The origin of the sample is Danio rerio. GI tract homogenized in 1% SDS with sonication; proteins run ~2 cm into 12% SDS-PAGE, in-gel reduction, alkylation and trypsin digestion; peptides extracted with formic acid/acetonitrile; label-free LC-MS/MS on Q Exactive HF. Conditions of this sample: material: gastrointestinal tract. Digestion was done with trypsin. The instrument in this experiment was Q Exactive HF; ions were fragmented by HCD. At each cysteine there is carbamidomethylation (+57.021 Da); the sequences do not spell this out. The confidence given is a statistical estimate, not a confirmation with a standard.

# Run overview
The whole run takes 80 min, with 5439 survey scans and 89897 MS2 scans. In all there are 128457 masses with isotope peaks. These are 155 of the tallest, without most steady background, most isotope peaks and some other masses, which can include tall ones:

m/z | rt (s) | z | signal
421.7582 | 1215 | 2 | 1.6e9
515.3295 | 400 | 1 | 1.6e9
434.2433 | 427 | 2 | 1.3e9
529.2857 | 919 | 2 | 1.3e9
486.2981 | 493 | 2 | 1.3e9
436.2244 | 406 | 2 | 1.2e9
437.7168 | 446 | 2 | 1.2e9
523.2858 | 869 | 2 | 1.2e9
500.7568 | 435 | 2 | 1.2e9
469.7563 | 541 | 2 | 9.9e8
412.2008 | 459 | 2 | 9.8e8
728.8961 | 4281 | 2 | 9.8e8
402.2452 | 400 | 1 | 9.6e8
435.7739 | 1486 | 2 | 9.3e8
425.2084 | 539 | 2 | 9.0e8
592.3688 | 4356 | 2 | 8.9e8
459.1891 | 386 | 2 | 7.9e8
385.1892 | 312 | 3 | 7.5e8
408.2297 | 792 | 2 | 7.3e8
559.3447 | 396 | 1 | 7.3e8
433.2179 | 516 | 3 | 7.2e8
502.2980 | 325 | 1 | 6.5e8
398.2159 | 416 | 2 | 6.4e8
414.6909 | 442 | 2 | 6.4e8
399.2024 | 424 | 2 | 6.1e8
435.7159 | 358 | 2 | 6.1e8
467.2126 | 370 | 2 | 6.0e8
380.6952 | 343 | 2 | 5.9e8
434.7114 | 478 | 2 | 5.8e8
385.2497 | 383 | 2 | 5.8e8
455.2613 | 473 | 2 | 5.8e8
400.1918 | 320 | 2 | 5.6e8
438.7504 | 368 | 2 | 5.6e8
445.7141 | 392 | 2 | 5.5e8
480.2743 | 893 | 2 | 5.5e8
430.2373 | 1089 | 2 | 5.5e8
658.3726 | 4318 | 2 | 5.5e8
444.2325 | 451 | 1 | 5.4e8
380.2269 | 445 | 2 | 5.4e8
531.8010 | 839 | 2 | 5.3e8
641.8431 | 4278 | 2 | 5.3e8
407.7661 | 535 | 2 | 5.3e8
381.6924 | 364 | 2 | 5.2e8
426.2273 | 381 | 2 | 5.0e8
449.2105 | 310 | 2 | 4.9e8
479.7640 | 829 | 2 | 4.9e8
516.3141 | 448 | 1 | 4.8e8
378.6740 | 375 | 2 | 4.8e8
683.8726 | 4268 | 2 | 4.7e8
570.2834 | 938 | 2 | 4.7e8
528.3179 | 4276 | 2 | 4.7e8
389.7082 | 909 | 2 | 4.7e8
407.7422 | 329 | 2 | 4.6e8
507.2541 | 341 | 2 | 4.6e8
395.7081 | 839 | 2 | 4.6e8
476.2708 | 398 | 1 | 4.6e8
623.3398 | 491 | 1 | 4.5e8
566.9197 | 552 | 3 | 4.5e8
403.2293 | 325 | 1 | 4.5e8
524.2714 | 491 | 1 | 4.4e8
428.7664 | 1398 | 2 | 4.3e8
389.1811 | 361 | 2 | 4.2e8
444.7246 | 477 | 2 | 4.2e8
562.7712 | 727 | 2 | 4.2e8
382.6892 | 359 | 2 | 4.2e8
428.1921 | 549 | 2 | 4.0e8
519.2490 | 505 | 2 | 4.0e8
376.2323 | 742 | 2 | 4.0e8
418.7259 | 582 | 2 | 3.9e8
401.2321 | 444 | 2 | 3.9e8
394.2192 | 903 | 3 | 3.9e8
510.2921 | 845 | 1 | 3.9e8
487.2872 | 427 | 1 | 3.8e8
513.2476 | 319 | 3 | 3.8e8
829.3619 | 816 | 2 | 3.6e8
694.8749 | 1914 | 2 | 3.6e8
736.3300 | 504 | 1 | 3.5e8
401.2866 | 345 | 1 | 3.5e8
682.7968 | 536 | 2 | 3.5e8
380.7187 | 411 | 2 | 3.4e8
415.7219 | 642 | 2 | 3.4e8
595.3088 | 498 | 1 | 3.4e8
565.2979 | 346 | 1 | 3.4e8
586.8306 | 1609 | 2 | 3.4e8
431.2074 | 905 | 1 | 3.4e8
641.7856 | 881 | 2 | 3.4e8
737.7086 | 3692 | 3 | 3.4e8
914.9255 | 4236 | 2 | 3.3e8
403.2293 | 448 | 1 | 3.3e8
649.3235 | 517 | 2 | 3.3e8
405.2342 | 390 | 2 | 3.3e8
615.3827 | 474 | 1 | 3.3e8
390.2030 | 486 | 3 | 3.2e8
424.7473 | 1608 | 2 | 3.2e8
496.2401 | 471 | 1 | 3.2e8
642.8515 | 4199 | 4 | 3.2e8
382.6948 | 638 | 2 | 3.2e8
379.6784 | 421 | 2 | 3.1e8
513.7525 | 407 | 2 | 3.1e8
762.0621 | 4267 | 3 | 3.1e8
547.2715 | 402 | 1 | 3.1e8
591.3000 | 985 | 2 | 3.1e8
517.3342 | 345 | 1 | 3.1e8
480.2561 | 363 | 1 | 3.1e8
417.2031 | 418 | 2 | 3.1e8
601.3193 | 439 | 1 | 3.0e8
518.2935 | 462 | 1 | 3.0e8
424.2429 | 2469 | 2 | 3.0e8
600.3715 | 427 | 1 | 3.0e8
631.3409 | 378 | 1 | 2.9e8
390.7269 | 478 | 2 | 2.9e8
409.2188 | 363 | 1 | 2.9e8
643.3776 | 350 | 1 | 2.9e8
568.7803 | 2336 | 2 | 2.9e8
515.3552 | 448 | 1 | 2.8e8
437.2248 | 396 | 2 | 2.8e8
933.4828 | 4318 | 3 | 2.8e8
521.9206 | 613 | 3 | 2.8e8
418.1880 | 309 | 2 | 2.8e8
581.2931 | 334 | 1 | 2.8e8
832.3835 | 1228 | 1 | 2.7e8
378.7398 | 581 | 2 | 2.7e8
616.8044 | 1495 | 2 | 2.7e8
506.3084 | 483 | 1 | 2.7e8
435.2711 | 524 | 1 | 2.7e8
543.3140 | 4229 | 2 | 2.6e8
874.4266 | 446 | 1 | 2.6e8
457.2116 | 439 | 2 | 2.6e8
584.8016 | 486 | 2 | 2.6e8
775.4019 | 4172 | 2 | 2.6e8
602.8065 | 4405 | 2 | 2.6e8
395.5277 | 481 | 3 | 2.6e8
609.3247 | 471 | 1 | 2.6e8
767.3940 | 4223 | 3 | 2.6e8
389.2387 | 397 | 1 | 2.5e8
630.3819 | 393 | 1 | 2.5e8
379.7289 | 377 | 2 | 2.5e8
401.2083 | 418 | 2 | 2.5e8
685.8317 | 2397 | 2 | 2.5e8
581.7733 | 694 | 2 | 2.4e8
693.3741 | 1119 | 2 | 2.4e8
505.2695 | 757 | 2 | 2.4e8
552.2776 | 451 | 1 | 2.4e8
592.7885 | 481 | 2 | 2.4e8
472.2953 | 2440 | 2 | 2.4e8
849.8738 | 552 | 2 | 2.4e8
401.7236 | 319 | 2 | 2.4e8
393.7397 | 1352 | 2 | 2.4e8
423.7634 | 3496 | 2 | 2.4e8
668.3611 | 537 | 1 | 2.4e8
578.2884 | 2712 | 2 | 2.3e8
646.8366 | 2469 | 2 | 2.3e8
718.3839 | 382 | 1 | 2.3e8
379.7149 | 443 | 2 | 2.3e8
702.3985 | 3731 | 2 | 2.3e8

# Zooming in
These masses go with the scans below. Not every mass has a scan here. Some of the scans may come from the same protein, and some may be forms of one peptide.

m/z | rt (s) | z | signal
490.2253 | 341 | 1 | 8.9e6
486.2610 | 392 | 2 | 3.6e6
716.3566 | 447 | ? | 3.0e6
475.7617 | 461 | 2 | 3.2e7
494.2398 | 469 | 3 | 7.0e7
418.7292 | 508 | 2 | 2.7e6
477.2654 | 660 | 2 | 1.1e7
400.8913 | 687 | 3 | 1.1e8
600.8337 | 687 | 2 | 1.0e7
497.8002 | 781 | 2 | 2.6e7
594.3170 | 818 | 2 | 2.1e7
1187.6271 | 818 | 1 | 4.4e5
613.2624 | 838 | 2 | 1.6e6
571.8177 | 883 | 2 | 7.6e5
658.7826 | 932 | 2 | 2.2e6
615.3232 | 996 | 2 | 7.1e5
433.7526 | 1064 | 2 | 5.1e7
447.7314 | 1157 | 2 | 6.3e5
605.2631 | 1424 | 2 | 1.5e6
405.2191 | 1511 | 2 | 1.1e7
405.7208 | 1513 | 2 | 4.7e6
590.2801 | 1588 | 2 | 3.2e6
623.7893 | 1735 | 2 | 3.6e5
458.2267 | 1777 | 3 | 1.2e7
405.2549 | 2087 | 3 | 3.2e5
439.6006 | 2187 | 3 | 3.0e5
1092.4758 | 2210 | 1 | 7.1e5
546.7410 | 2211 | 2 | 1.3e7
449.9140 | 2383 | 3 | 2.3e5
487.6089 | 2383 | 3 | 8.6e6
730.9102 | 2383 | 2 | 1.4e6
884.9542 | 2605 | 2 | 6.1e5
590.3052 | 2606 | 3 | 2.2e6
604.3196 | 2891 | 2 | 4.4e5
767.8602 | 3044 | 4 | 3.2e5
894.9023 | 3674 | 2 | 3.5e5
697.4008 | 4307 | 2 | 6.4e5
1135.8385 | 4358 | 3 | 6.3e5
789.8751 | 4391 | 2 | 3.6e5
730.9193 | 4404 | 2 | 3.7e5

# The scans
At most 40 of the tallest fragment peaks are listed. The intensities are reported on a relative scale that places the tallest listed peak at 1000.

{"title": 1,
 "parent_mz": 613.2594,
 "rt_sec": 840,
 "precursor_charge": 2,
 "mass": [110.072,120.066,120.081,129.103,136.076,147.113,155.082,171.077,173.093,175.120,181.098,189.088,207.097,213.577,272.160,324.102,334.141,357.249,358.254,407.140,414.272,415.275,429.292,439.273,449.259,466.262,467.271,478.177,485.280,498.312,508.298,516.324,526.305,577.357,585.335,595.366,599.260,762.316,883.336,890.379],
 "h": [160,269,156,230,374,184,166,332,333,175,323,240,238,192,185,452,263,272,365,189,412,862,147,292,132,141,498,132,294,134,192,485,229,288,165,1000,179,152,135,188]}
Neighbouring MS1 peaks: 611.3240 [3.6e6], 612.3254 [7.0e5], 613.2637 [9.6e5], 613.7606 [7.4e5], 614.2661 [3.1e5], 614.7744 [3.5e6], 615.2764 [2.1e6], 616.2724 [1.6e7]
Peptide: GQFHEYQEST, very likely
Fragment ions: 110.072 = imm(H); 120.066 = y1+; 120.081 = imm(F); 136.076 = imm(Y); 189.088 = y2-H2O+; 207.097 = y2+; 599.260 = b5+; 762.316 = b6+; 890.379 = b7+

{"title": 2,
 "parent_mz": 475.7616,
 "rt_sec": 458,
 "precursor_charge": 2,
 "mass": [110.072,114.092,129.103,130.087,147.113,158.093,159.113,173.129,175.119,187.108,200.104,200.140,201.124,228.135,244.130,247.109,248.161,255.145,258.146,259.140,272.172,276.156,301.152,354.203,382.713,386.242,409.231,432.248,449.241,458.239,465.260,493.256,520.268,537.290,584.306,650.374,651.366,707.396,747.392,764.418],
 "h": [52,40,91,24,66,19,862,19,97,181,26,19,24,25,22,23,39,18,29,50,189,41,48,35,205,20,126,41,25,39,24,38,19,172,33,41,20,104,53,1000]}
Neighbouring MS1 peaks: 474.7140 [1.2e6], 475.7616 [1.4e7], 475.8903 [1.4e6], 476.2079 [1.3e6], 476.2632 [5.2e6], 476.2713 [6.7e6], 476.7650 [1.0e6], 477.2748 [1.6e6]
Peptide: SVGGIQHPR, near certain
Fragment ions: 110.072 = imm(H); 158.093 = y1-NH3+; 159.113 = a2+; 175.119 = y1+; 187.108 = b2+; 228.135 = internal GGI; 244.130 = b3+; 255.145 = y2-NH3+; 272.172 = y2+; 301.152 = b4+; 354.203 = y6++; 382.713 = y7++; 409.231 = y3+; 432.248 = y8++; 520.268 = y4-NH3+; 537.290 = y4+; 650.374 = y5+; 707.396 = y6+; 747.392 = y7-NH3+; 764.418 = y7+

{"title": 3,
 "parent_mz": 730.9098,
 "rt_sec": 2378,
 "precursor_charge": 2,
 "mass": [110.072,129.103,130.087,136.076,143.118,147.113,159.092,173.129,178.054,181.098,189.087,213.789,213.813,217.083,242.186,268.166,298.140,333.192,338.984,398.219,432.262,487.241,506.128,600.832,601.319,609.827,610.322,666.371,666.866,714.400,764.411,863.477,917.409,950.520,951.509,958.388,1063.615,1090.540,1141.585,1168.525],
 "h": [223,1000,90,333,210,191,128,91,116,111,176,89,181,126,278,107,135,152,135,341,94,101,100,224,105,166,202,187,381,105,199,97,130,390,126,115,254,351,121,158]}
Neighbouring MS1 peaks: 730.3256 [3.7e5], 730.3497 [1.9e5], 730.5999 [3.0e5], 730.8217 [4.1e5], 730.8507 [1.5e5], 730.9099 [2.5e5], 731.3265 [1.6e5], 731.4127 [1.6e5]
Peptide: LFHLSVGGIQHPR, very likely
Fragment ions: 110.072 = imm(H); 398.219 = b3+; 600.832 = y11++; 764.411 = y7+; 863.477 = y8+; 950.520 = y9+; 1063.615 = y10+

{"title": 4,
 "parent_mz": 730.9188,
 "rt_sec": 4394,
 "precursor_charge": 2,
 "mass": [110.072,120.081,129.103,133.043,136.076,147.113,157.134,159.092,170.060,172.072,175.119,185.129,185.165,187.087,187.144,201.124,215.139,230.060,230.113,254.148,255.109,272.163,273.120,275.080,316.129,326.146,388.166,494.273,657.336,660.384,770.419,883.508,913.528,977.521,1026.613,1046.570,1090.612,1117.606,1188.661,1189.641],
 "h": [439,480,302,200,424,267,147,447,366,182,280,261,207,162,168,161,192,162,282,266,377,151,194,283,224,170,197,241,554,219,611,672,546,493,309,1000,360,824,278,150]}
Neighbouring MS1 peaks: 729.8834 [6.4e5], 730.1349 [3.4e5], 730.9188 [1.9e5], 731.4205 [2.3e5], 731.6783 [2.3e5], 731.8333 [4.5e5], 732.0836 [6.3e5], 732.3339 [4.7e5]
Peptide: LASVLGM[Oxidation]IWIVSR, near certain
Fragment ions: 157.134 = a2+; 159.092 = imm(W); 175.119 = y1+; 185.129 = b2+; 254.148 = b3-H2O+; 272.163 = b3+; 660.384 = y5+; 913.528 = y8-CH4SO+; 977.521 = y8+; 1026.613 = y9-CH4SO+; 1090.612 = y9+
Probable second peptide in the scan: GNTAAYLLYAFTR [z=2] - 172.072 = b2+; 273.120 = b3+; 494.273 = y4+; 657.336 = y5+; 770.419 = y6+; 883.508 = y7+; 1046.570 = y8+; 1117.606 = y9+

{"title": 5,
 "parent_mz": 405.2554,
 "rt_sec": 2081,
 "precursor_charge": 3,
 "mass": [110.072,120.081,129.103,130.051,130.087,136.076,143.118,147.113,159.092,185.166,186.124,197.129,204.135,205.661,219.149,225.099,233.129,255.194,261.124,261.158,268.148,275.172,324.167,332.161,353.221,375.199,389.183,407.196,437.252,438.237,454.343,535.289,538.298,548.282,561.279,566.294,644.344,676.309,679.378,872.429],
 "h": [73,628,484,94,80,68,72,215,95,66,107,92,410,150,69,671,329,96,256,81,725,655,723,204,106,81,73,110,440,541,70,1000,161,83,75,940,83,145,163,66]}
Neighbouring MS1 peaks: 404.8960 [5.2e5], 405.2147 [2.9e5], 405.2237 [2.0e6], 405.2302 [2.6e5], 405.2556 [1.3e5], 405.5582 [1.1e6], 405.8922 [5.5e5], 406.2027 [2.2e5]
Peptide: KLVLLGESAVGK, likely
Fragment ions: 129.103 = y1-H2O+; 130.087 = y1-NH3+; 147.113 = y1+; 186.124 = y2-H2O+; 204.135 = y2+; 324.167 = y7++; 437.252 = y9++; 454.343 = b4+

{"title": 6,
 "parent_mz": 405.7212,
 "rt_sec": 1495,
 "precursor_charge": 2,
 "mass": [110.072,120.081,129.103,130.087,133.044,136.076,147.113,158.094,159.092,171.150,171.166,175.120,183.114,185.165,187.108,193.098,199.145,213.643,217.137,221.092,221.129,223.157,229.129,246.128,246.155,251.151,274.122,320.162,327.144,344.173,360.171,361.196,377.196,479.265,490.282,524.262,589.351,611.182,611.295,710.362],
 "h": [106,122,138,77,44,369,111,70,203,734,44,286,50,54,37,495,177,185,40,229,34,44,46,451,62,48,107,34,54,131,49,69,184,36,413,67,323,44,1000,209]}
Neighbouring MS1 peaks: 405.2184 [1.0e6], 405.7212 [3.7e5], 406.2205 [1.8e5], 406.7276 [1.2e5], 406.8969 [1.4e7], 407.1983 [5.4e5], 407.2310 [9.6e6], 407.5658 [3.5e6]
Peptide: GYVLMAR isolated at M+1, near certain
Fragment ions: 136.076 = imm(Y); 158.094 = y1-NH3+; 175.120 = y1+; 193.098 = a2+; 221.092 = b2+; 229.129 = y2-NH3+; 246.155 = y2+; 320.162 = b3+; 360.171 = y3-NH3+; 377.196 = y3+; 490.282 = y4+; 589.351 = y5+

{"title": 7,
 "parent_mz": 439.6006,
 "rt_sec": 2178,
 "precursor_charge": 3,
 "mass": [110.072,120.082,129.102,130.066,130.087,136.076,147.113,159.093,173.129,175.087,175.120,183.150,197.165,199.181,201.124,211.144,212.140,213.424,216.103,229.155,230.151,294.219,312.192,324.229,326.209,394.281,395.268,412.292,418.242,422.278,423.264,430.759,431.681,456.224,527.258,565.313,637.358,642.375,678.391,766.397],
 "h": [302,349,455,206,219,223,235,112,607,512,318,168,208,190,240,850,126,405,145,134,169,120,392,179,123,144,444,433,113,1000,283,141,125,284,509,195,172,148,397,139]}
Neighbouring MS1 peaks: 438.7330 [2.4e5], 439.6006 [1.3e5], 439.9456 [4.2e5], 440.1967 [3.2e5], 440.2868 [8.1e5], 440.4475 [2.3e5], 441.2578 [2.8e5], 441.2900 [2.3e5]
Peptide: no confident match

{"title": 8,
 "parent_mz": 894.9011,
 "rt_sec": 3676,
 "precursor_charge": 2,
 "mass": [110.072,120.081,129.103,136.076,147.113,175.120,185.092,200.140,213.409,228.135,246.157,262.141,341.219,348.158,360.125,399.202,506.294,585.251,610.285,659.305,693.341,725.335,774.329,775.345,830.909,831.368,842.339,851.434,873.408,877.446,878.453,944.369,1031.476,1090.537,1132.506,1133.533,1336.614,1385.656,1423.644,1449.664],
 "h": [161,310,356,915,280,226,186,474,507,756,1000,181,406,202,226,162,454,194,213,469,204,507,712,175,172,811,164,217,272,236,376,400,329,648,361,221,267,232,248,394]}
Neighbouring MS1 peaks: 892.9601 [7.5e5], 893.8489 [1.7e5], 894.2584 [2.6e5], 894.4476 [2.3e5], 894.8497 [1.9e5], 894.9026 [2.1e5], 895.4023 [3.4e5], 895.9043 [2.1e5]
Peptide: unassigned

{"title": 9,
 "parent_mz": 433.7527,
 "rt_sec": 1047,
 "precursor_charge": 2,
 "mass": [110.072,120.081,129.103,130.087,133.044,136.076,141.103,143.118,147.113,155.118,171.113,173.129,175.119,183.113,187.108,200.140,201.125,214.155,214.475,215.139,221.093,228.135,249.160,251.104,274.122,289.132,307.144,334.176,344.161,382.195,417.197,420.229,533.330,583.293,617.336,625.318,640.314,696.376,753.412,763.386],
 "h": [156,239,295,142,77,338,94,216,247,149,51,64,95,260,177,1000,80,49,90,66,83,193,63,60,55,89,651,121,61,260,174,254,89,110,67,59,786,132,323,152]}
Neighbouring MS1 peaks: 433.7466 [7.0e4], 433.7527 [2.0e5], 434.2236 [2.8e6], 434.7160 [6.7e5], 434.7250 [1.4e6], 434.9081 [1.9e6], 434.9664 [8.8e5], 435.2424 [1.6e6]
Peptide: LGYVTSVK, toss-up
Fragment ions: 129.103 = y1-H2O+; 130.087 = y1-NH3+; 136.076 = imm(Y); 143.118 = a2+; 147.113 = y1+; 171.113 = b2+; 334.176 = b3+; 533.330 = y5+; 753.412 = y7+

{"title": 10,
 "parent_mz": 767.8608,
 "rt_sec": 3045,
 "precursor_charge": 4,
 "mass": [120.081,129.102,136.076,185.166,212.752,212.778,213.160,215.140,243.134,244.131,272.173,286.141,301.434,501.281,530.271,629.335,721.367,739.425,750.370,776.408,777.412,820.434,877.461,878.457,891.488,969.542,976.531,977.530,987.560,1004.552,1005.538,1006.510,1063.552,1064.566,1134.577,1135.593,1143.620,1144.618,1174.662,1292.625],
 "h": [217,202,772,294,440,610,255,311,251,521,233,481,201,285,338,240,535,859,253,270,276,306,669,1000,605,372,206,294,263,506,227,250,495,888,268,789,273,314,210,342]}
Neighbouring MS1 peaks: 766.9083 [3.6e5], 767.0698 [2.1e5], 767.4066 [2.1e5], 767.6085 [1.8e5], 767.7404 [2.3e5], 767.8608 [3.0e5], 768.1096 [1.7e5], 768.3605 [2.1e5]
Peptide: SGVYYDPNCN[Deamidated]KEDVNHAVLAVGYGATPR isolated at M+1, toss-up / SGVYYDPNCNKEDVN[Deamidated]HAVLAVGYGATPR isolated at M+1, long shot / SGVYYDPN[Deamidated]CNKEDVNHAVLAVGYGATPR isolated at M+1, long shot
Fragment ions for the leading candidate: 136.076 = imm(Y); 244.131 = b3+; 272.173 = y2+; 501.281 = y5+; 721.367 = y7+; 820.434 = y8+; 1004.552 = y10+; 1006.510 = y19++; 1174.662 = y12+

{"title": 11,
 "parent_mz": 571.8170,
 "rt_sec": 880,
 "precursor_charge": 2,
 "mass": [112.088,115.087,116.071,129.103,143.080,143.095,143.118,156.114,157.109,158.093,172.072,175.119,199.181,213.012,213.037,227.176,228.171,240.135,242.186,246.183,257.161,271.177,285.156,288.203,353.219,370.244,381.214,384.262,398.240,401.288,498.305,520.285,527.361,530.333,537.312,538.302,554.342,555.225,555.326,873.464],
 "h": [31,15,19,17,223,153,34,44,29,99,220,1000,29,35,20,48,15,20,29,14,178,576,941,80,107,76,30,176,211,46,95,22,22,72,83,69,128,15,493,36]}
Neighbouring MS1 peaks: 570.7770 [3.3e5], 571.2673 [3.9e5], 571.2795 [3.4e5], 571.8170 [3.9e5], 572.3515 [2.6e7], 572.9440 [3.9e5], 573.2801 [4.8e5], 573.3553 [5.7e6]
Peptide: no confident match

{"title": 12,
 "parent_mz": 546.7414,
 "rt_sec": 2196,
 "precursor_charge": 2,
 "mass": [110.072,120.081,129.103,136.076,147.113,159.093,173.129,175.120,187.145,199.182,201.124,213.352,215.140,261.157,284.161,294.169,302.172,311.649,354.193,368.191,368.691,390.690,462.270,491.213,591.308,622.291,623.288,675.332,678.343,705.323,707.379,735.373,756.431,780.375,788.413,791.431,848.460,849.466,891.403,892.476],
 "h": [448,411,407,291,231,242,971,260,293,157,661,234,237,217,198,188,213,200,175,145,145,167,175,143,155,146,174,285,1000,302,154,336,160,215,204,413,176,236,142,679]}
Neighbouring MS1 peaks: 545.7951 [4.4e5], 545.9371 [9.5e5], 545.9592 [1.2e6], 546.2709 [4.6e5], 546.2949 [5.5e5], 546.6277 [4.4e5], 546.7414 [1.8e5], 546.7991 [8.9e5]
Peptide: NSWGEEWGK, very likely
Fragment ions: 129.103 = y1-H2O+; 147.113 = y1+; 159.093 = imm(W); 705.323 = y6+; 891.403 = y7+

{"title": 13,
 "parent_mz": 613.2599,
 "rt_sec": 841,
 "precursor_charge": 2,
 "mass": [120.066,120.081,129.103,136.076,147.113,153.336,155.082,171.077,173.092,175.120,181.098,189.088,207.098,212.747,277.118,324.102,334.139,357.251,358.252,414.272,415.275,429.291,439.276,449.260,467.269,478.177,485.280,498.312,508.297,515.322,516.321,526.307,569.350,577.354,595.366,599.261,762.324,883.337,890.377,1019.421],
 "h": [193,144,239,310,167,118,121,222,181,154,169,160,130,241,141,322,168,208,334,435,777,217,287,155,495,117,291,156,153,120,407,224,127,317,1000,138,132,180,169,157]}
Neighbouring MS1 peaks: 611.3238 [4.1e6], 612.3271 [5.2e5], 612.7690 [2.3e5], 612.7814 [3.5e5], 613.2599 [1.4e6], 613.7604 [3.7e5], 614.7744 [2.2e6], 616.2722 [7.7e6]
The same precursor as scan 1 and at about the same time. Shared peaks include that scan's b5+, b6+, b7+, y1+ and y2+.
Peptide: GQFHEYQEST, very likely
Fragment ions: 120.066 = y1+; 120.081 = imm(F); 136.076 = imm(Y); 189.088 = y2-H2O+; 207.098 = y2+; 599.261 = b5+; 762.324 = b6+; 890.377 = b7+; 1019.421 = b8+

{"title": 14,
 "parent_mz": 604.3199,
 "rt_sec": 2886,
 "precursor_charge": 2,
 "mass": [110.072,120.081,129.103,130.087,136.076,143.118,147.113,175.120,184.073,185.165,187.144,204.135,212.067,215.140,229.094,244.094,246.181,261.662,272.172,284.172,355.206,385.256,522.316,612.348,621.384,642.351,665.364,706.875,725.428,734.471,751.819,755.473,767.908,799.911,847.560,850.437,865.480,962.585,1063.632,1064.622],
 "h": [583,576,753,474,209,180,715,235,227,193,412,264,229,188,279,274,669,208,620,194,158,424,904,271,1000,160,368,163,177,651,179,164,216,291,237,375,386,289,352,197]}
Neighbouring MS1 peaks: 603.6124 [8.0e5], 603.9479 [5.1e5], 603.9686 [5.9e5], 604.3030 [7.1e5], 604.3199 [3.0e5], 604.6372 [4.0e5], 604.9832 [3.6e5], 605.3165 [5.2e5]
Peptide: ENVSLGQYLGK, near certain
Fragment ions: 129.103 = y1-H2O+; 130.087 = y1-NH3+; 136.076 = imm(Y); 147.113 = y1+; 204.135 = y2+; 244.094 = b2+; 665.364 = y6+; 865.480 = y8+

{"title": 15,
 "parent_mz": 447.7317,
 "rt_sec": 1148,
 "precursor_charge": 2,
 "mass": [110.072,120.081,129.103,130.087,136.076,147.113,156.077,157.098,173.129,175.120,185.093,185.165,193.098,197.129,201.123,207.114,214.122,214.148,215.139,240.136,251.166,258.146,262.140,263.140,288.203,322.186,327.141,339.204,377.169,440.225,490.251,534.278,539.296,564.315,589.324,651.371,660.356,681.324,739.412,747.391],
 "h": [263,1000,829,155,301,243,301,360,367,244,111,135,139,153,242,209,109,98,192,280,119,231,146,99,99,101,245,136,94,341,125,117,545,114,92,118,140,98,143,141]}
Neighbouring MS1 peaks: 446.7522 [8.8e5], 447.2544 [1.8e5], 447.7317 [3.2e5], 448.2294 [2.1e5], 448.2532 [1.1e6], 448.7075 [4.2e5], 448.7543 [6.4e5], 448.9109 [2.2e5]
Peptide: FSAVIDDK, near certain
Fragment ions: 120.081 = imm(F); 129.103 = y1-H2O+; 130.087 = y1-NH3+; 147.113 = y1+; 207.114 = a2+; 240.136 = internal SAV-H2O; 258.146 = internal SAV; 262.140 = y2+; 377.169 = y3+; 490.251 = y4+; 589.324 = y5+; 660.356 = y6+; 747.391 = y7+

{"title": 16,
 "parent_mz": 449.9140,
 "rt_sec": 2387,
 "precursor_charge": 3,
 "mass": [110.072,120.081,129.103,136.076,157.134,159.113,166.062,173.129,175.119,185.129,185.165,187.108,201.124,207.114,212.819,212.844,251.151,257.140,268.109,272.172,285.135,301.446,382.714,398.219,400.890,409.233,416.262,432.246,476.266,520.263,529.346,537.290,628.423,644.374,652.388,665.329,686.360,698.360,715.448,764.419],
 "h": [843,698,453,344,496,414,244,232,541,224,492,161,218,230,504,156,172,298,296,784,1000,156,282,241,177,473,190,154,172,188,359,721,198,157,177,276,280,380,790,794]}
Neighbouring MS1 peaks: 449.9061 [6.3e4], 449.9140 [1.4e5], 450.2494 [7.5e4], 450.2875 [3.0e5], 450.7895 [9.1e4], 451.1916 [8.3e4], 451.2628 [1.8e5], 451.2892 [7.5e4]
Relative to scan 2, the neutral mass is about 397.21 Da heavier. The peaks in common include scan 2's y1+, y2+, y3+, y4+, y7+, y7++ and y8++. Shifted by that mass: that scan's b4+ to 698.360 (b7+ here).
Peptide: FHLSVGGIQHPR, near certain
Fragment ions: 110.072 = imm(H); 120.081 = imm(F); 159.113 = internal SV-CO; 173.129 = internal LS-CO; 175.119 = y1+; 187.108 = internal SV; 201.124 = internal LS; 251.151 = internal HL; 257.140 = a2+; 272.172 = y2+; 285.135 = b2+; 382.714 = y7++; 398.219 = b3+; 400.890 = y11+++; 409.233 = y3+; 432.246 = y8++; 476.266 = internal IQHP; 520.263 = y4-NH3+; 537.290 = y4+; 698.360 = b7+; 764.419 = y7+

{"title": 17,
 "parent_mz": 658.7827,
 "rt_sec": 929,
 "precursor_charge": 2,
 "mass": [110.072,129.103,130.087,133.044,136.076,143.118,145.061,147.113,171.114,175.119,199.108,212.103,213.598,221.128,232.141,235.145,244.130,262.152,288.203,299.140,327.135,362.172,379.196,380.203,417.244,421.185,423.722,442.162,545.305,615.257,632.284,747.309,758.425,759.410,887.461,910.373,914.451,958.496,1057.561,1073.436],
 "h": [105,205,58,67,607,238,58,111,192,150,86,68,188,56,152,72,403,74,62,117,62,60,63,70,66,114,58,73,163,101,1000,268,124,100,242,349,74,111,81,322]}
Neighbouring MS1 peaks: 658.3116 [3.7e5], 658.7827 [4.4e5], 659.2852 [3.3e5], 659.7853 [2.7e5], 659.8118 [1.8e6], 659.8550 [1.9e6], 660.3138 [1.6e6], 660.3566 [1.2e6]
Peptide: SGVYYDPNCNK, near certain
Fragment ions: 129.103 = y1-H2O+; 130.087 = y1-NH3+; 133.044 = imm(C(cam)); 136.076 = imm(Y); 145.061 = b2+; 147.113 = y1+; 212.103 = internal PN; 244.130 = b3+; 299.140 = internal YY-CO; 327.135 = internal YY; 421.185 = y3+; 442.162 = internal YYD; 632.284 = y5+; 747.309 = y6+; 910.373 = y7+; 1073.436 = y8+

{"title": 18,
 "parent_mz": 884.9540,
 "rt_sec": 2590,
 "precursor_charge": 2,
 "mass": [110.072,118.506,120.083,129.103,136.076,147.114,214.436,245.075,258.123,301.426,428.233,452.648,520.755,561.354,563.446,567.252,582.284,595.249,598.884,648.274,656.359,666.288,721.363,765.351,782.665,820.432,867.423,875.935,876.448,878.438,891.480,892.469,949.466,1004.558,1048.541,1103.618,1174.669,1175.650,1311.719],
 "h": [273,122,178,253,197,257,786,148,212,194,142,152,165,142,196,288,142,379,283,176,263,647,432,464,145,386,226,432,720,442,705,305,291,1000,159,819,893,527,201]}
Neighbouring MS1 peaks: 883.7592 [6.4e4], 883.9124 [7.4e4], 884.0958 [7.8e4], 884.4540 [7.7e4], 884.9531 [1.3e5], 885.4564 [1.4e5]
Peptide: EDVNHAVLAVGYGATPR, near certain
Fragment ions: 110.072 = imm(H); 136.076 = imm(Y); 245.075 = b2+; 567.252 = a5+; 595.249 = b5+; 648.274 = b6-H2O+; 656.359 = y13++; 666.288 = b6+; 721.363 = y7+; 765.351 = b7+; 820.432 = y8+; 875.935 = precursor-H2O++; 876.448 = precursor-NH3++; 878.438 = b8+; 891.480 = y9+; 949.466 = b9+; 1004.558 = y10+; 1048.541 = b10+; 1103.618 = y11+; 1174.669 = y12+; 1311.719 = y13+

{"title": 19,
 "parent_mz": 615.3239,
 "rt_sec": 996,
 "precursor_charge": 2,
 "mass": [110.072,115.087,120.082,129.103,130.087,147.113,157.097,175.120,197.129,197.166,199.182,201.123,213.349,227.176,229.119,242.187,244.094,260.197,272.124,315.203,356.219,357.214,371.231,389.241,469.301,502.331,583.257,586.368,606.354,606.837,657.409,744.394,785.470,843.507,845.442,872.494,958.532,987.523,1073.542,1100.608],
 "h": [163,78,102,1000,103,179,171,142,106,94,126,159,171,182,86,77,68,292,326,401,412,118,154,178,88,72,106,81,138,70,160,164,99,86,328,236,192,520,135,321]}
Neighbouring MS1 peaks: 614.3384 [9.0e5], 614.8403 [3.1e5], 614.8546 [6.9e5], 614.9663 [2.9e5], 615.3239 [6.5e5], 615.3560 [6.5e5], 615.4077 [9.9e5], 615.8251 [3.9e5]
Peptide: GVDLTETAQPAK, near certain
Fragment ions: 129.103 = a2+; 130.087 = y1-NH3+; 147.113 = y1+; 157.097 = b2+; 201.123 = y2-NH3+; 229.119 = internal DL; 272.124 = b3+; 315.203 = y3+; 744.394 = y7+; 845.442 = y8+; 958.532 = y9+; 1073.542 = y10+

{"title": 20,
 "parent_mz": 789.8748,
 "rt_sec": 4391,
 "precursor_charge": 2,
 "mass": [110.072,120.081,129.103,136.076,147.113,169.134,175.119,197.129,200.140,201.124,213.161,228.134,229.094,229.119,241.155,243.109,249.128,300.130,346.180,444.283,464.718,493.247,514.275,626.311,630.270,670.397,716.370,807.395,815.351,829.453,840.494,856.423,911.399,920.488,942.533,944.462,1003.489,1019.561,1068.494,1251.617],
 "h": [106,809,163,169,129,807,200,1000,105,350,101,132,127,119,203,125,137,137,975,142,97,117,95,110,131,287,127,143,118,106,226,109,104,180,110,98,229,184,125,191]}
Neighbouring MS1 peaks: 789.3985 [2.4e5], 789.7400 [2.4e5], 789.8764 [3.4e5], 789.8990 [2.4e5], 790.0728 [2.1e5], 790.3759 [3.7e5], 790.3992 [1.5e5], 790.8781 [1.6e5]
Peptide: NNACGIANLASFPVM, near certain
Fragment ions: 120.081 = imm(F); 229.094 = b2+; 249.128 = y2+; 300.130 = b3+; 346.180 = y3+; 493.247 = y4+; 630.270 = b6+; 815.351 = b8+; 911.399 = b9-NH3+; 1068.494 = b11-H2O+

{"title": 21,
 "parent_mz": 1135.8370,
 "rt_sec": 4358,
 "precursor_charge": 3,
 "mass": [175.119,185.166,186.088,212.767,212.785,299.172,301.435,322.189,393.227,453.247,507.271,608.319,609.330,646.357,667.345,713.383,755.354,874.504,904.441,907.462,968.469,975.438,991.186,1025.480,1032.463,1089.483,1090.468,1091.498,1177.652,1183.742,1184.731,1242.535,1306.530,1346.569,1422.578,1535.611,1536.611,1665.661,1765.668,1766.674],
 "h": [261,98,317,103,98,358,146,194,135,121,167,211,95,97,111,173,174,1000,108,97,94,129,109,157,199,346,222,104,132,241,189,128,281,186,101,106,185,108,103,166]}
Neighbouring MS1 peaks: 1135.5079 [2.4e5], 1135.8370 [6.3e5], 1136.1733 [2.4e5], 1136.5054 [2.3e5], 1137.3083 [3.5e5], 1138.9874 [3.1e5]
Peptide: GQLVDLSPQNLVDCVTEN[Deamidated]DGCGGGYM[Oxidation]TNAFR isolated at M+1, likely / GQLVDLSPQN[Deamidated]LVDCVTENDGCGGGYM[Oxidation]TNAFR isolated at M+1, long shot
Fragment ions for the leading candidate: 175.119 = y1+; 186.088 = b2+; 299.172 = b3+; 322.189 = y2+; 393.227 = y3+; 453.247 = internal PQNL; 507.271 = y4+; 608.319 = y5+; 609.330 = b6-NH3+; 667.345 = internal PQNLVD; 713.383 = b7+; 755.354 = y6+; 968.469 = y9-CH4SO+; 975.438 = y8+; 1025.480 = y10-CH4SO+; 1032.463 = y9+; 1089.483 = y10+; 1242.535 = y12-CH4SO+; 1306.530 = y12+; 1346.569 = y24++; 1536.611 = y14+; 1766.674 = y16+

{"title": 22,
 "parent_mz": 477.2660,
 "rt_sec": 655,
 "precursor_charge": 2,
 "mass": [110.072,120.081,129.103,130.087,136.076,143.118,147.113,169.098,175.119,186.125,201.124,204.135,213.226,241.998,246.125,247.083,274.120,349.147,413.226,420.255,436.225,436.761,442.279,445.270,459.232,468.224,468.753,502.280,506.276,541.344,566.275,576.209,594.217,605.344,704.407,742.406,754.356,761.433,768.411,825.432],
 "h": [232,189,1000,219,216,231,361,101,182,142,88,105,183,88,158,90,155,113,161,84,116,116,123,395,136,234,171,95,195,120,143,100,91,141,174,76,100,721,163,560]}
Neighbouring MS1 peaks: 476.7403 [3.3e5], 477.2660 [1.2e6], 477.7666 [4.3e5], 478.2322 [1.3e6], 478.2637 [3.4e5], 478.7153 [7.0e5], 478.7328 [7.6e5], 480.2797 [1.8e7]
Peptide: KGYVLM[Oxidation]AR, near certain
Fragment ions: 136.076 = imm(Y); 169.098 = b2-NH3+; 175.119 = y1+; 186.125 = b2+; 413.226 = y7++; 442.279 = y4-CH4SO+; 445.270 = precursor-CH4SO++; 468.753 = precursor-NH3++; 506.276 = y4+; 541.344 = y5-CH4SO+; 605.344 = y5+; 704.407 = y6-CH4SO+; 761.433 = y7-CH4SO+; 768.411 = y6+; 825.432 = y7+

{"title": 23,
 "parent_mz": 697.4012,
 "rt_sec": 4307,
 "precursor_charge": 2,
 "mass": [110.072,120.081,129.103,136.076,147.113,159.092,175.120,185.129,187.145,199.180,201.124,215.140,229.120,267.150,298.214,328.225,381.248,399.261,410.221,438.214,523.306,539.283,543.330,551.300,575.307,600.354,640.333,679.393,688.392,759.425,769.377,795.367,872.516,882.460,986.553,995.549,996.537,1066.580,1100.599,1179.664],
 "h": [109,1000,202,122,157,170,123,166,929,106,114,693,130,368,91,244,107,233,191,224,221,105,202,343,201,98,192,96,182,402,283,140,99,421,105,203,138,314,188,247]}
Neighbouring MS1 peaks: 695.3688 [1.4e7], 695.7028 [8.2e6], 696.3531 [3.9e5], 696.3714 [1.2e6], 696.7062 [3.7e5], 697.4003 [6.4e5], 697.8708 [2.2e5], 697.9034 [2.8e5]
Peptide: TIIAILETYQTK, near certain
Fragment ions: 129.103 = y1-H2O+; 136.076 = imm(Y); 147.113 = y1+; 185.129 = internal IA; 187.145 = a2+; 215.140 = b2+; 298.214 = internal IIA; 328.225 = b3+; 381.248 = b4-H2O+; 399.261 = b4+; 539.283 = y4+; 640.333 = y5+; 688.392 = precursor-H2O++; 769.377 = y6+; 882.460 = y7+; 995.549 = y8+; 1066.580 = y9+; 1179.664 = y10+

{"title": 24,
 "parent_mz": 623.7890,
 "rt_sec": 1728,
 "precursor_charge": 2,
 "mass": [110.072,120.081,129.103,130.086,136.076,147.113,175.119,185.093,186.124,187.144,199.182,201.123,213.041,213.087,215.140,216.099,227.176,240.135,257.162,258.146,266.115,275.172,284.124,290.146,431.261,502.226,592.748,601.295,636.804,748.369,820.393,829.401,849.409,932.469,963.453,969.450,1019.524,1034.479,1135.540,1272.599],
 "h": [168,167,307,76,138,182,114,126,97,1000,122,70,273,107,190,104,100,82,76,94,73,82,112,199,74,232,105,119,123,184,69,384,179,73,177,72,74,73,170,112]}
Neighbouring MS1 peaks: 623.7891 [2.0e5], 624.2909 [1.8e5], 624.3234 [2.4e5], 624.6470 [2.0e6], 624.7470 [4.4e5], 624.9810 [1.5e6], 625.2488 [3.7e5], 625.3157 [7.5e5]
Peptide: DPANTFVPDDR, near certain
Fragment ions: 120.081 = imm(F); 175.119 = y1+; 185.093 = a2+; 213.087 = b2+; 266.115 = b3-H2O+; 284.124 = b3+; 290.146 = y2+; 502.226 = y4+; 601.295 = y5+; 748.369 = y6+; 849.409 = y7+; 963.453 = y8+

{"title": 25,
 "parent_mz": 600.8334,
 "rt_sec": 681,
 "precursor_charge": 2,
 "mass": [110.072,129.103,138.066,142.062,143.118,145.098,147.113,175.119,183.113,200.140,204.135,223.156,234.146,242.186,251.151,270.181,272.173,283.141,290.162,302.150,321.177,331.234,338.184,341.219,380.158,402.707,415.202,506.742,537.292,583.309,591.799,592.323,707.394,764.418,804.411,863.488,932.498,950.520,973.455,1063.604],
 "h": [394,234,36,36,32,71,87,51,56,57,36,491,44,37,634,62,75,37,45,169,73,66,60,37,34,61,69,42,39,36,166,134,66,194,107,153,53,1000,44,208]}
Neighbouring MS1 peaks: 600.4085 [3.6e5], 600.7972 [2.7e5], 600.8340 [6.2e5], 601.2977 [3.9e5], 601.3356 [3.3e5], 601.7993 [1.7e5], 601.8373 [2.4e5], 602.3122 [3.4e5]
Relative to scan 16, the neutral mass is about 147.07 Da lighter. The peaks in common include scan 16's y1+, y2+, y4+ and y7+. Moved by the same mass: that scan's b3+ to 251.151 (b2+ here).
Peptide: HLSVGGIQHPR, near certain
Fragment ions: 110.072 = imm(H); 175.119 = y1+; 223.156 = a2+; 251.151 = b2+; 272.173 = y2+; 338.184 = b3+; 537.292 = y4+; 592.323 = precursor-NH3++; 707.394 = y6+; 764.418 = y7+; 863.488 = y8+; 950.520 = y9+; 1063.604 = y10+

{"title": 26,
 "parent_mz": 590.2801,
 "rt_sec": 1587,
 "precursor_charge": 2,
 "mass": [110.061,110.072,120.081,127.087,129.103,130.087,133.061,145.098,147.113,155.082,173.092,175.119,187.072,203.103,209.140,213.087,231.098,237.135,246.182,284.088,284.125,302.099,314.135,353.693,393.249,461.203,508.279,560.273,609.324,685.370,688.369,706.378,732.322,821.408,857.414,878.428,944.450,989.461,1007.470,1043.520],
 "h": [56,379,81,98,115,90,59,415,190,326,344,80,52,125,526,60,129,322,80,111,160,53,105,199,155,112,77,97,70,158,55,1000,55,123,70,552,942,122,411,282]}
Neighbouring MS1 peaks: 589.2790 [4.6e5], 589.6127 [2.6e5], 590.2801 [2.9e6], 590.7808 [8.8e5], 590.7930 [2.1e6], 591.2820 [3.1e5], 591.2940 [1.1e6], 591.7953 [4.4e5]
Peptide: ATEGDPTDFVK, near certain
Fragment ions: 120.081 = imm(F); 129.103 = y1-H2O+; 130.087 = y1-NH3+; 145.098 = a2+; 147.113 = y1+; 155.082 = b2-H2O+; 173.092 = b2+; 187.072 = internal EG; 203.103 = internal TE-CO; 213.087 = internal DP; 231.098 = internal TE; 246.182 = y2+; 284.088 = internal EGD-H2O; 284.125 = b3-H2O+; 302.099 = internal EGD; 314.135 = internal DPT; 353.693 = y6++; 393.249 = y3+; 461.203 = internal PTDF; 508.279 = y4+; 560.273 = internal PTDFV; 609.324 = y5+; 688.369 = y6-H2O+; 706.378 = y6+; 821.408 = y7+; 878.428 = y8+; 989.461 = y9-H2O+; 1007.470 = y9+

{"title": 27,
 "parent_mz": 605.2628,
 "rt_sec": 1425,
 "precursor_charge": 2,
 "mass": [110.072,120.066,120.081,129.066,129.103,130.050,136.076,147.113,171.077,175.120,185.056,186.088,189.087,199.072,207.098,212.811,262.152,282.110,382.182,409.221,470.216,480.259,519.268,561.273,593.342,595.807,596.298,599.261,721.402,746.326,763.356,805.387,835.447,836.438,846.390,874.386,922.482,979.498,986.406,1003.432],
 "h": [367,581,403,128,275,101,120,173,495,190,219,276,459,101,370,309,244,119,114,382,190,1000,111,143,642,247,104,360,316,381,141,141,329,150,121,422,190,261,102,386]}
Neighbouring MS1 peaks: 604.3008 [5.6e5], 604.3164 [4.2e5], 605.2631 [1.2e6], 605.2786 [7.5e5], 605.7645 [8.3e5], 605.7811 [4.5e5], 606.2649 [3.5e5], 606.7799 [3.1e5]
Peptide: GQFHEFQEST, near certain
Fragment ions: 110.072 = imm(H); 120.066 = y1+; 120.081 = imm(F); 186.088 = b2+; 189.087 = y2-H2O+; 207.098 = y2+; 470.216 = b4+; 599.261 = b5+; 746.326 = b6+; 846.390 = a7+; 874.386 = b7+; 986.406 = b8-NH3+; 1003.432 = b8+

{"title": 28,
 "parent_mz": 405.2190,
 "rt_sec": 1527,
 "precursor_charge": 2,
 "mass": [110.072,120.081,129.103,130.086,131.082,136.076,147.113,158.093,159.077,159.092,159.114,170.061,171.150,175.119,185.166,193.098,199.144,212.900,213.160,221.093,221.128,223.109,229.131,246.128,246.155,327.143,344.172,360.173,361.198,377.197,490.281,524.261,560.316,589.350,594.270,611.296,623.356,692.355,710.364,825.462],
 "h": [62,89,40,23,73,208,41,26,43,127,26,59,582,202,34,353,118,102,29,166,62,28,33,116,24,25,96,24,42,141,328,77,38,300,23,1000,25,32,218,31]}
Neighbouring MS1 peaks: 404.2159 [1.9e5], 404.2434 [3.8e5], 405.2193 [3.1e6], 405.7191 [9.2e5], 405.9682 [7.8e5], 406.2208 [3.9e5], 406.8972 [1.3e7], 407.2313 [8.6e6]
Peptide: GYVLMAR, near certain
Fragment ions: 136.076 = imm(Y); 158.093 = y1-NH3+; 175.119 = y1+; 193.098 = a2+; 221.093 = b2+; 229.131 = y2-NH3+; 246.155 = y2+; 360.173 = y3-NH3+; 377.197 = y3+; 490.281 = y4+; 589.350 = y5+

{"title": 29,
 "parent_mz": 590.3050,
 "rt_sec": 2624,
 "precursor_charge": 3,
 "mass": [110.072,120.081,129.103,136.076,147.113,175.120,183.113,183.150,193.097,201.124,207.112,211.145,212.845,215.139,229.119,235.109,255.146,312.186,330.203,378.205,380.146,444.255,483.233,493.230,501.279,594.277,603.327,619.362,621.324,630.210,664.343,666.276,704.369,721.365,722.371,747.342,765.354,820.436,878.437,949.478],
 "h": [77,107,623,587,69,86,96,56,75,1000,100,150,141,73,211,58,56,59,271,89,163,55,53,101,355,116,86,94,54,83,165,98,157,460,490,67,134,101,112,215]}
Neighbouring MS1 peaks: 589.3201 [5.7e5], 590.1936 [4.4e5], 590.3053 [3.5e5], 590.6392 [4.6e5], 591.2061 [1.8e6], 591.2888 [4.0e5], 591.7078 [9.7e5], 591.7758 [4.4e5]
Same neutral mass as scan 18, in a different charge state. The peaks in common include that scan's b6+, b7+, b8+, b9+, y7+ and y8+.
Peptide: EDVNHAVLAVGYGATPR, near certain
Fragment ions: 110.072 = imm(H); 136.076 = imm(Y); 175.120 = y1+; 255.146 = y2-NH3+; 444.255 = y4+; 501.279 = y5+; 664.343 = y6+; 666.276 = b6+; 721.365 = y7+; 747.342 = b7-H2O+; 765.354 = b7+; 820.436 = y8+; 878.437 = b8+; 949.478 = b9+

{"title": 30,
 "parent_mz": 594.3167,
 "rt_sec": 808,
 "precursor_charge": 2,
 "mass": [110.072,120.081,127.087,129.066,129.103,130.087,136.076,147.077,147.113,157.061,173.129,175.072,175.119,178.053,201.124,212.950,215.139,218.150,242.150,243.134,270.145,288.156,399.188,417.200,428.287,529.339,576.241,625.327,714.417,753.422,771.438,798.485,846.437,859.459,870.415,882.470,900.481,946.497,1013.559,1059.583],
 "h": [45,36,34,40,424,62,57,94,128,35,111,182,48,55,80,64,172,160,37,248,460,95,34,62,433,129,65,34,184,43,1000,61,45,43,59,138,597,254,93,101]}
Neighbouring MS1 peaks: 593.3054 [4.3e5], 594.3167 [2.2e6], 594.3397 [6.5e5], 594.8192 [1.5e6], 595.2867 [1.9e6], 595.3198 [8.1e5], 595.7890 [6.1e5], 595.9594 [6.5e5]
Peptide: SSLEGGQTPIAK, near certain
Fragment ions: 129.103 = y1-H2O+; 130.087 = y1-NH3+; 147.077 = a2+; 147.113 = y1+; 157.061 = b2-H2O+; 175.072 = b2+; 201.124 = y2-NH3+; 215.139 = internal LE-CO; 218.150 = y2+; 243.134 = internal LE; 270.145 = b3-H2O+; 288.156 = b3+; 399.188 = b4-H2O+; 417.200 = b4+; 428.287 = y4+; 529.339 = y5+; 714.417 = y7+; 753.422 = y8-H2O+; 771.438 = y8+; 882.470 = y9-H2O+; 900.481 = y9+; 1013.559 = y10+

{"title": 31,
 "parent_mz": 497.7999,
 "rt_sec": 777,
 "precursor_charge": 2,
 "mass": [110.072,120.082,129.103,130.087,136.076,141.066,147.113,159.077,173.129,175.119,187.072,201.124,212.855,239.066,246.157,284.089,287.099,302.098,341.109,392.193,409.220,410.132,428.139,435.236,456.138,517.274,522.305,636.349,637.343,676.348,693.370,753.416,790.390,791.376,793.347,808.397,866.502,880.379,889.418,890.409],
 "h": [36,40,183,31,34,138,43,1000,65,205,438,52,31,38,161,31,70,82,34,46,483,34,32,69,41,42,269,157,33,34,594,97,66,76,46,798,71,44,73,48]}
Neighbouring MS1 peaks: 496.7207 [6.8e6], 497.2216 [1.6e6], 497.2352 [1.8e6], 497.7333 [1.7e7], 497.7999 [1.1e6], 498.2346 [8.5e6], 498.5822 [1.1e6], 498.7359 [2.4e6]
Peptide: KLGYVTSVK, very likely
Fragment ions: 129.103 = y1-H2O+; 130.087 = y1-NH3+; 136.076 = imm(Y); 147.113 = y1+; 753.416 = y7+; 866.502 = y8+
Probable second peptide in the scan: DADGNIYAR [z=2] - 175.119 = y1+; 187.072 = b2+; 246.157 = y2+; 302.098 = b3+; 409.220 = y3+; 522.305 = y4+; 636.349 = y5+; 693.370 = y6+; 808.397 = y7+

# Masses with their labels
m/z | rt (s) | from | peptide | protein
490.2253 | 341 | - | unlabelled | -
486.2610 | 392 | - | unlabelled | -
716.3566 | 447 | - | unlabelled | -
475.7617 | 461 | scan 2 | SVGGIQHPR | mgst3a
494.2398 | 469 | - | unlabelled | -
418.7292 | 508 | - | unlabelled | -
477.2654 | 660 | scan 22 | KGYVLM[Oxidation]AR | ctsk
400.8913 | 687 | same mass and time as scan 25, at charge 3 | HLSVGGIQHPR | mgst3a
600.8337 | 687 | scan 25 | HLSVGGIQHPR | mgst3a
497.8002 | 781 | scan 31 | KLGYVTSVK | ctsk
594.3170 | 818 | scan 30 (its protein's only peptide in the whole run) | SSLEGGQTPIAK | atp1a1a.4 (rests on one peptide)
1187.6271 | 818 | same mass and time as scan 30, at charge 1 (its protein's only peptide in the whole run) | SSLEGGQTPIAK | atp1a1a.4 (rests on one peptide)
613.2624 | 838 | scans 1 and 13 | GQFHEYQEST | a variant or close relative of rab5ab
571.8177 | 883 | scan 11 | unlabelled | -
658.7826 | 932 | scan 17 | SGVYYDPNCNK | ctsk
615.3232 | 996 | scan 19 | GVDLTETAQPAK | rab5ab
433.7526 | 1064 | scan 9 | LGYVTSVK (uncertain) | ctsk, if the peptide is right
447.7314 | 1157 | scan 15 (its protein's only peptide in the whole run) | FSAVIDDK | aldh4a1 (rests on one peptide)
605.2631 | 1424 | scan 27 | GQFHEFQEST | rab5ab
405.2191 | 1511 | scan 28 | GYVLMAR | ctsk
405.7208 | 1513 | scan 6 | GYVLMAR isolated at M+1 | ctsk
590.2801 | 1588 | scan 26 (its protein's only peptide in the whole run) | ATEGDPTDFVK | tmem205 (rests on one peptide)
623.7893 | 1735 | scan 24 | DPANTFVPDDR | ctsk
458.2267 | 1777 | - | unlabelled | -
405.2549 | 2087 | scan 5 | KLVLLGESAVGK (uncertain) | rab5ab, if the peptide is right
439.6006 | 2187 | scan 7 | unlabelled | -
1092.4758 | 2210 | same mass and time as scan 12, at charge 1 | NSWGEEWGK | ctsk
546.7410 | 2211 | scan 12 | NSWGEEWGK | ctsk
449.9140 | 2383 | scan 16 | FHLSVGGIQHPR | mgst3a
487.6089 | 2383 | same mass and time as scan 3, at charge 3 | LFHLSVGGIQHPR | mgst3a
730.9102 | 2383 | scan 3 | LFHLSVGGIQHPR | mgst3a
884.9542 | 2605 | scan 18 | EDVNHAVLAVGYGATPR | ctsk
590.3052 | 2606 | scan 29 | EDVNHAVLAVGYGATPR | ctsk
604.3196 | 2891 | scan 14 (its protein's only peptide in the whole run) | ENVSLGQYLGK | selenol (rests on one peptide)
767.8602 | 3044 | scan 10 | SGVYYDPNCN[Deamidated]KEDVNHAVLAVGYGATPR isolated at M+1 (uncertain) | ctsk
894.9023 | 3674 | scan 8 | unlabelled | -
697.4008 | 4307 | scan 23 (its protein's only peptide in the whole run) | TIIAILETYQTK | sars2 (rests on one peptide)
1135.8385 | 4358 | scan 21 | GQLVDLSPQNLVDCVTEN[Deamidated]DGCGGGYM[Oxidation]TNAFR isolated at M+1 (uncertain) | ctsk, if the peptide is right
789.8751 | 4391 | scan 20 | NNACGIANLASFPVM | ctsk
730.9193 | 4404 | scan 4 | LASVLGM[Oxidation]IWIVSR | mgst3a

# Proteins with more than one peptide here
- Scans 1, 13, 19 and 27: 3 peptides of RAB5A, member RAS oncogene family, b isoform X1 (rab5ab, A0AC58HFS5) or of its close relatives. Scan 5 may belong here too.
- Scans 2, 3, 4, 16 and 25: 5 peptides of Glutathione S-transferase 3, mitochondrial (mgst3a, Q7ZUH8). These scans cover residues 72-97 of its 150 residues.
- Scans 6, 10, 12, 17, 18, 20, 22, 24, 28, 29 and 31: 9 peptides of Cathepsin K (ctsk, Q568D6). These scans cover residues 104-114, 126-134, 264-291, 300-316 and 319-333 of its 333 residues. Scans 9 and 21 may belong here too.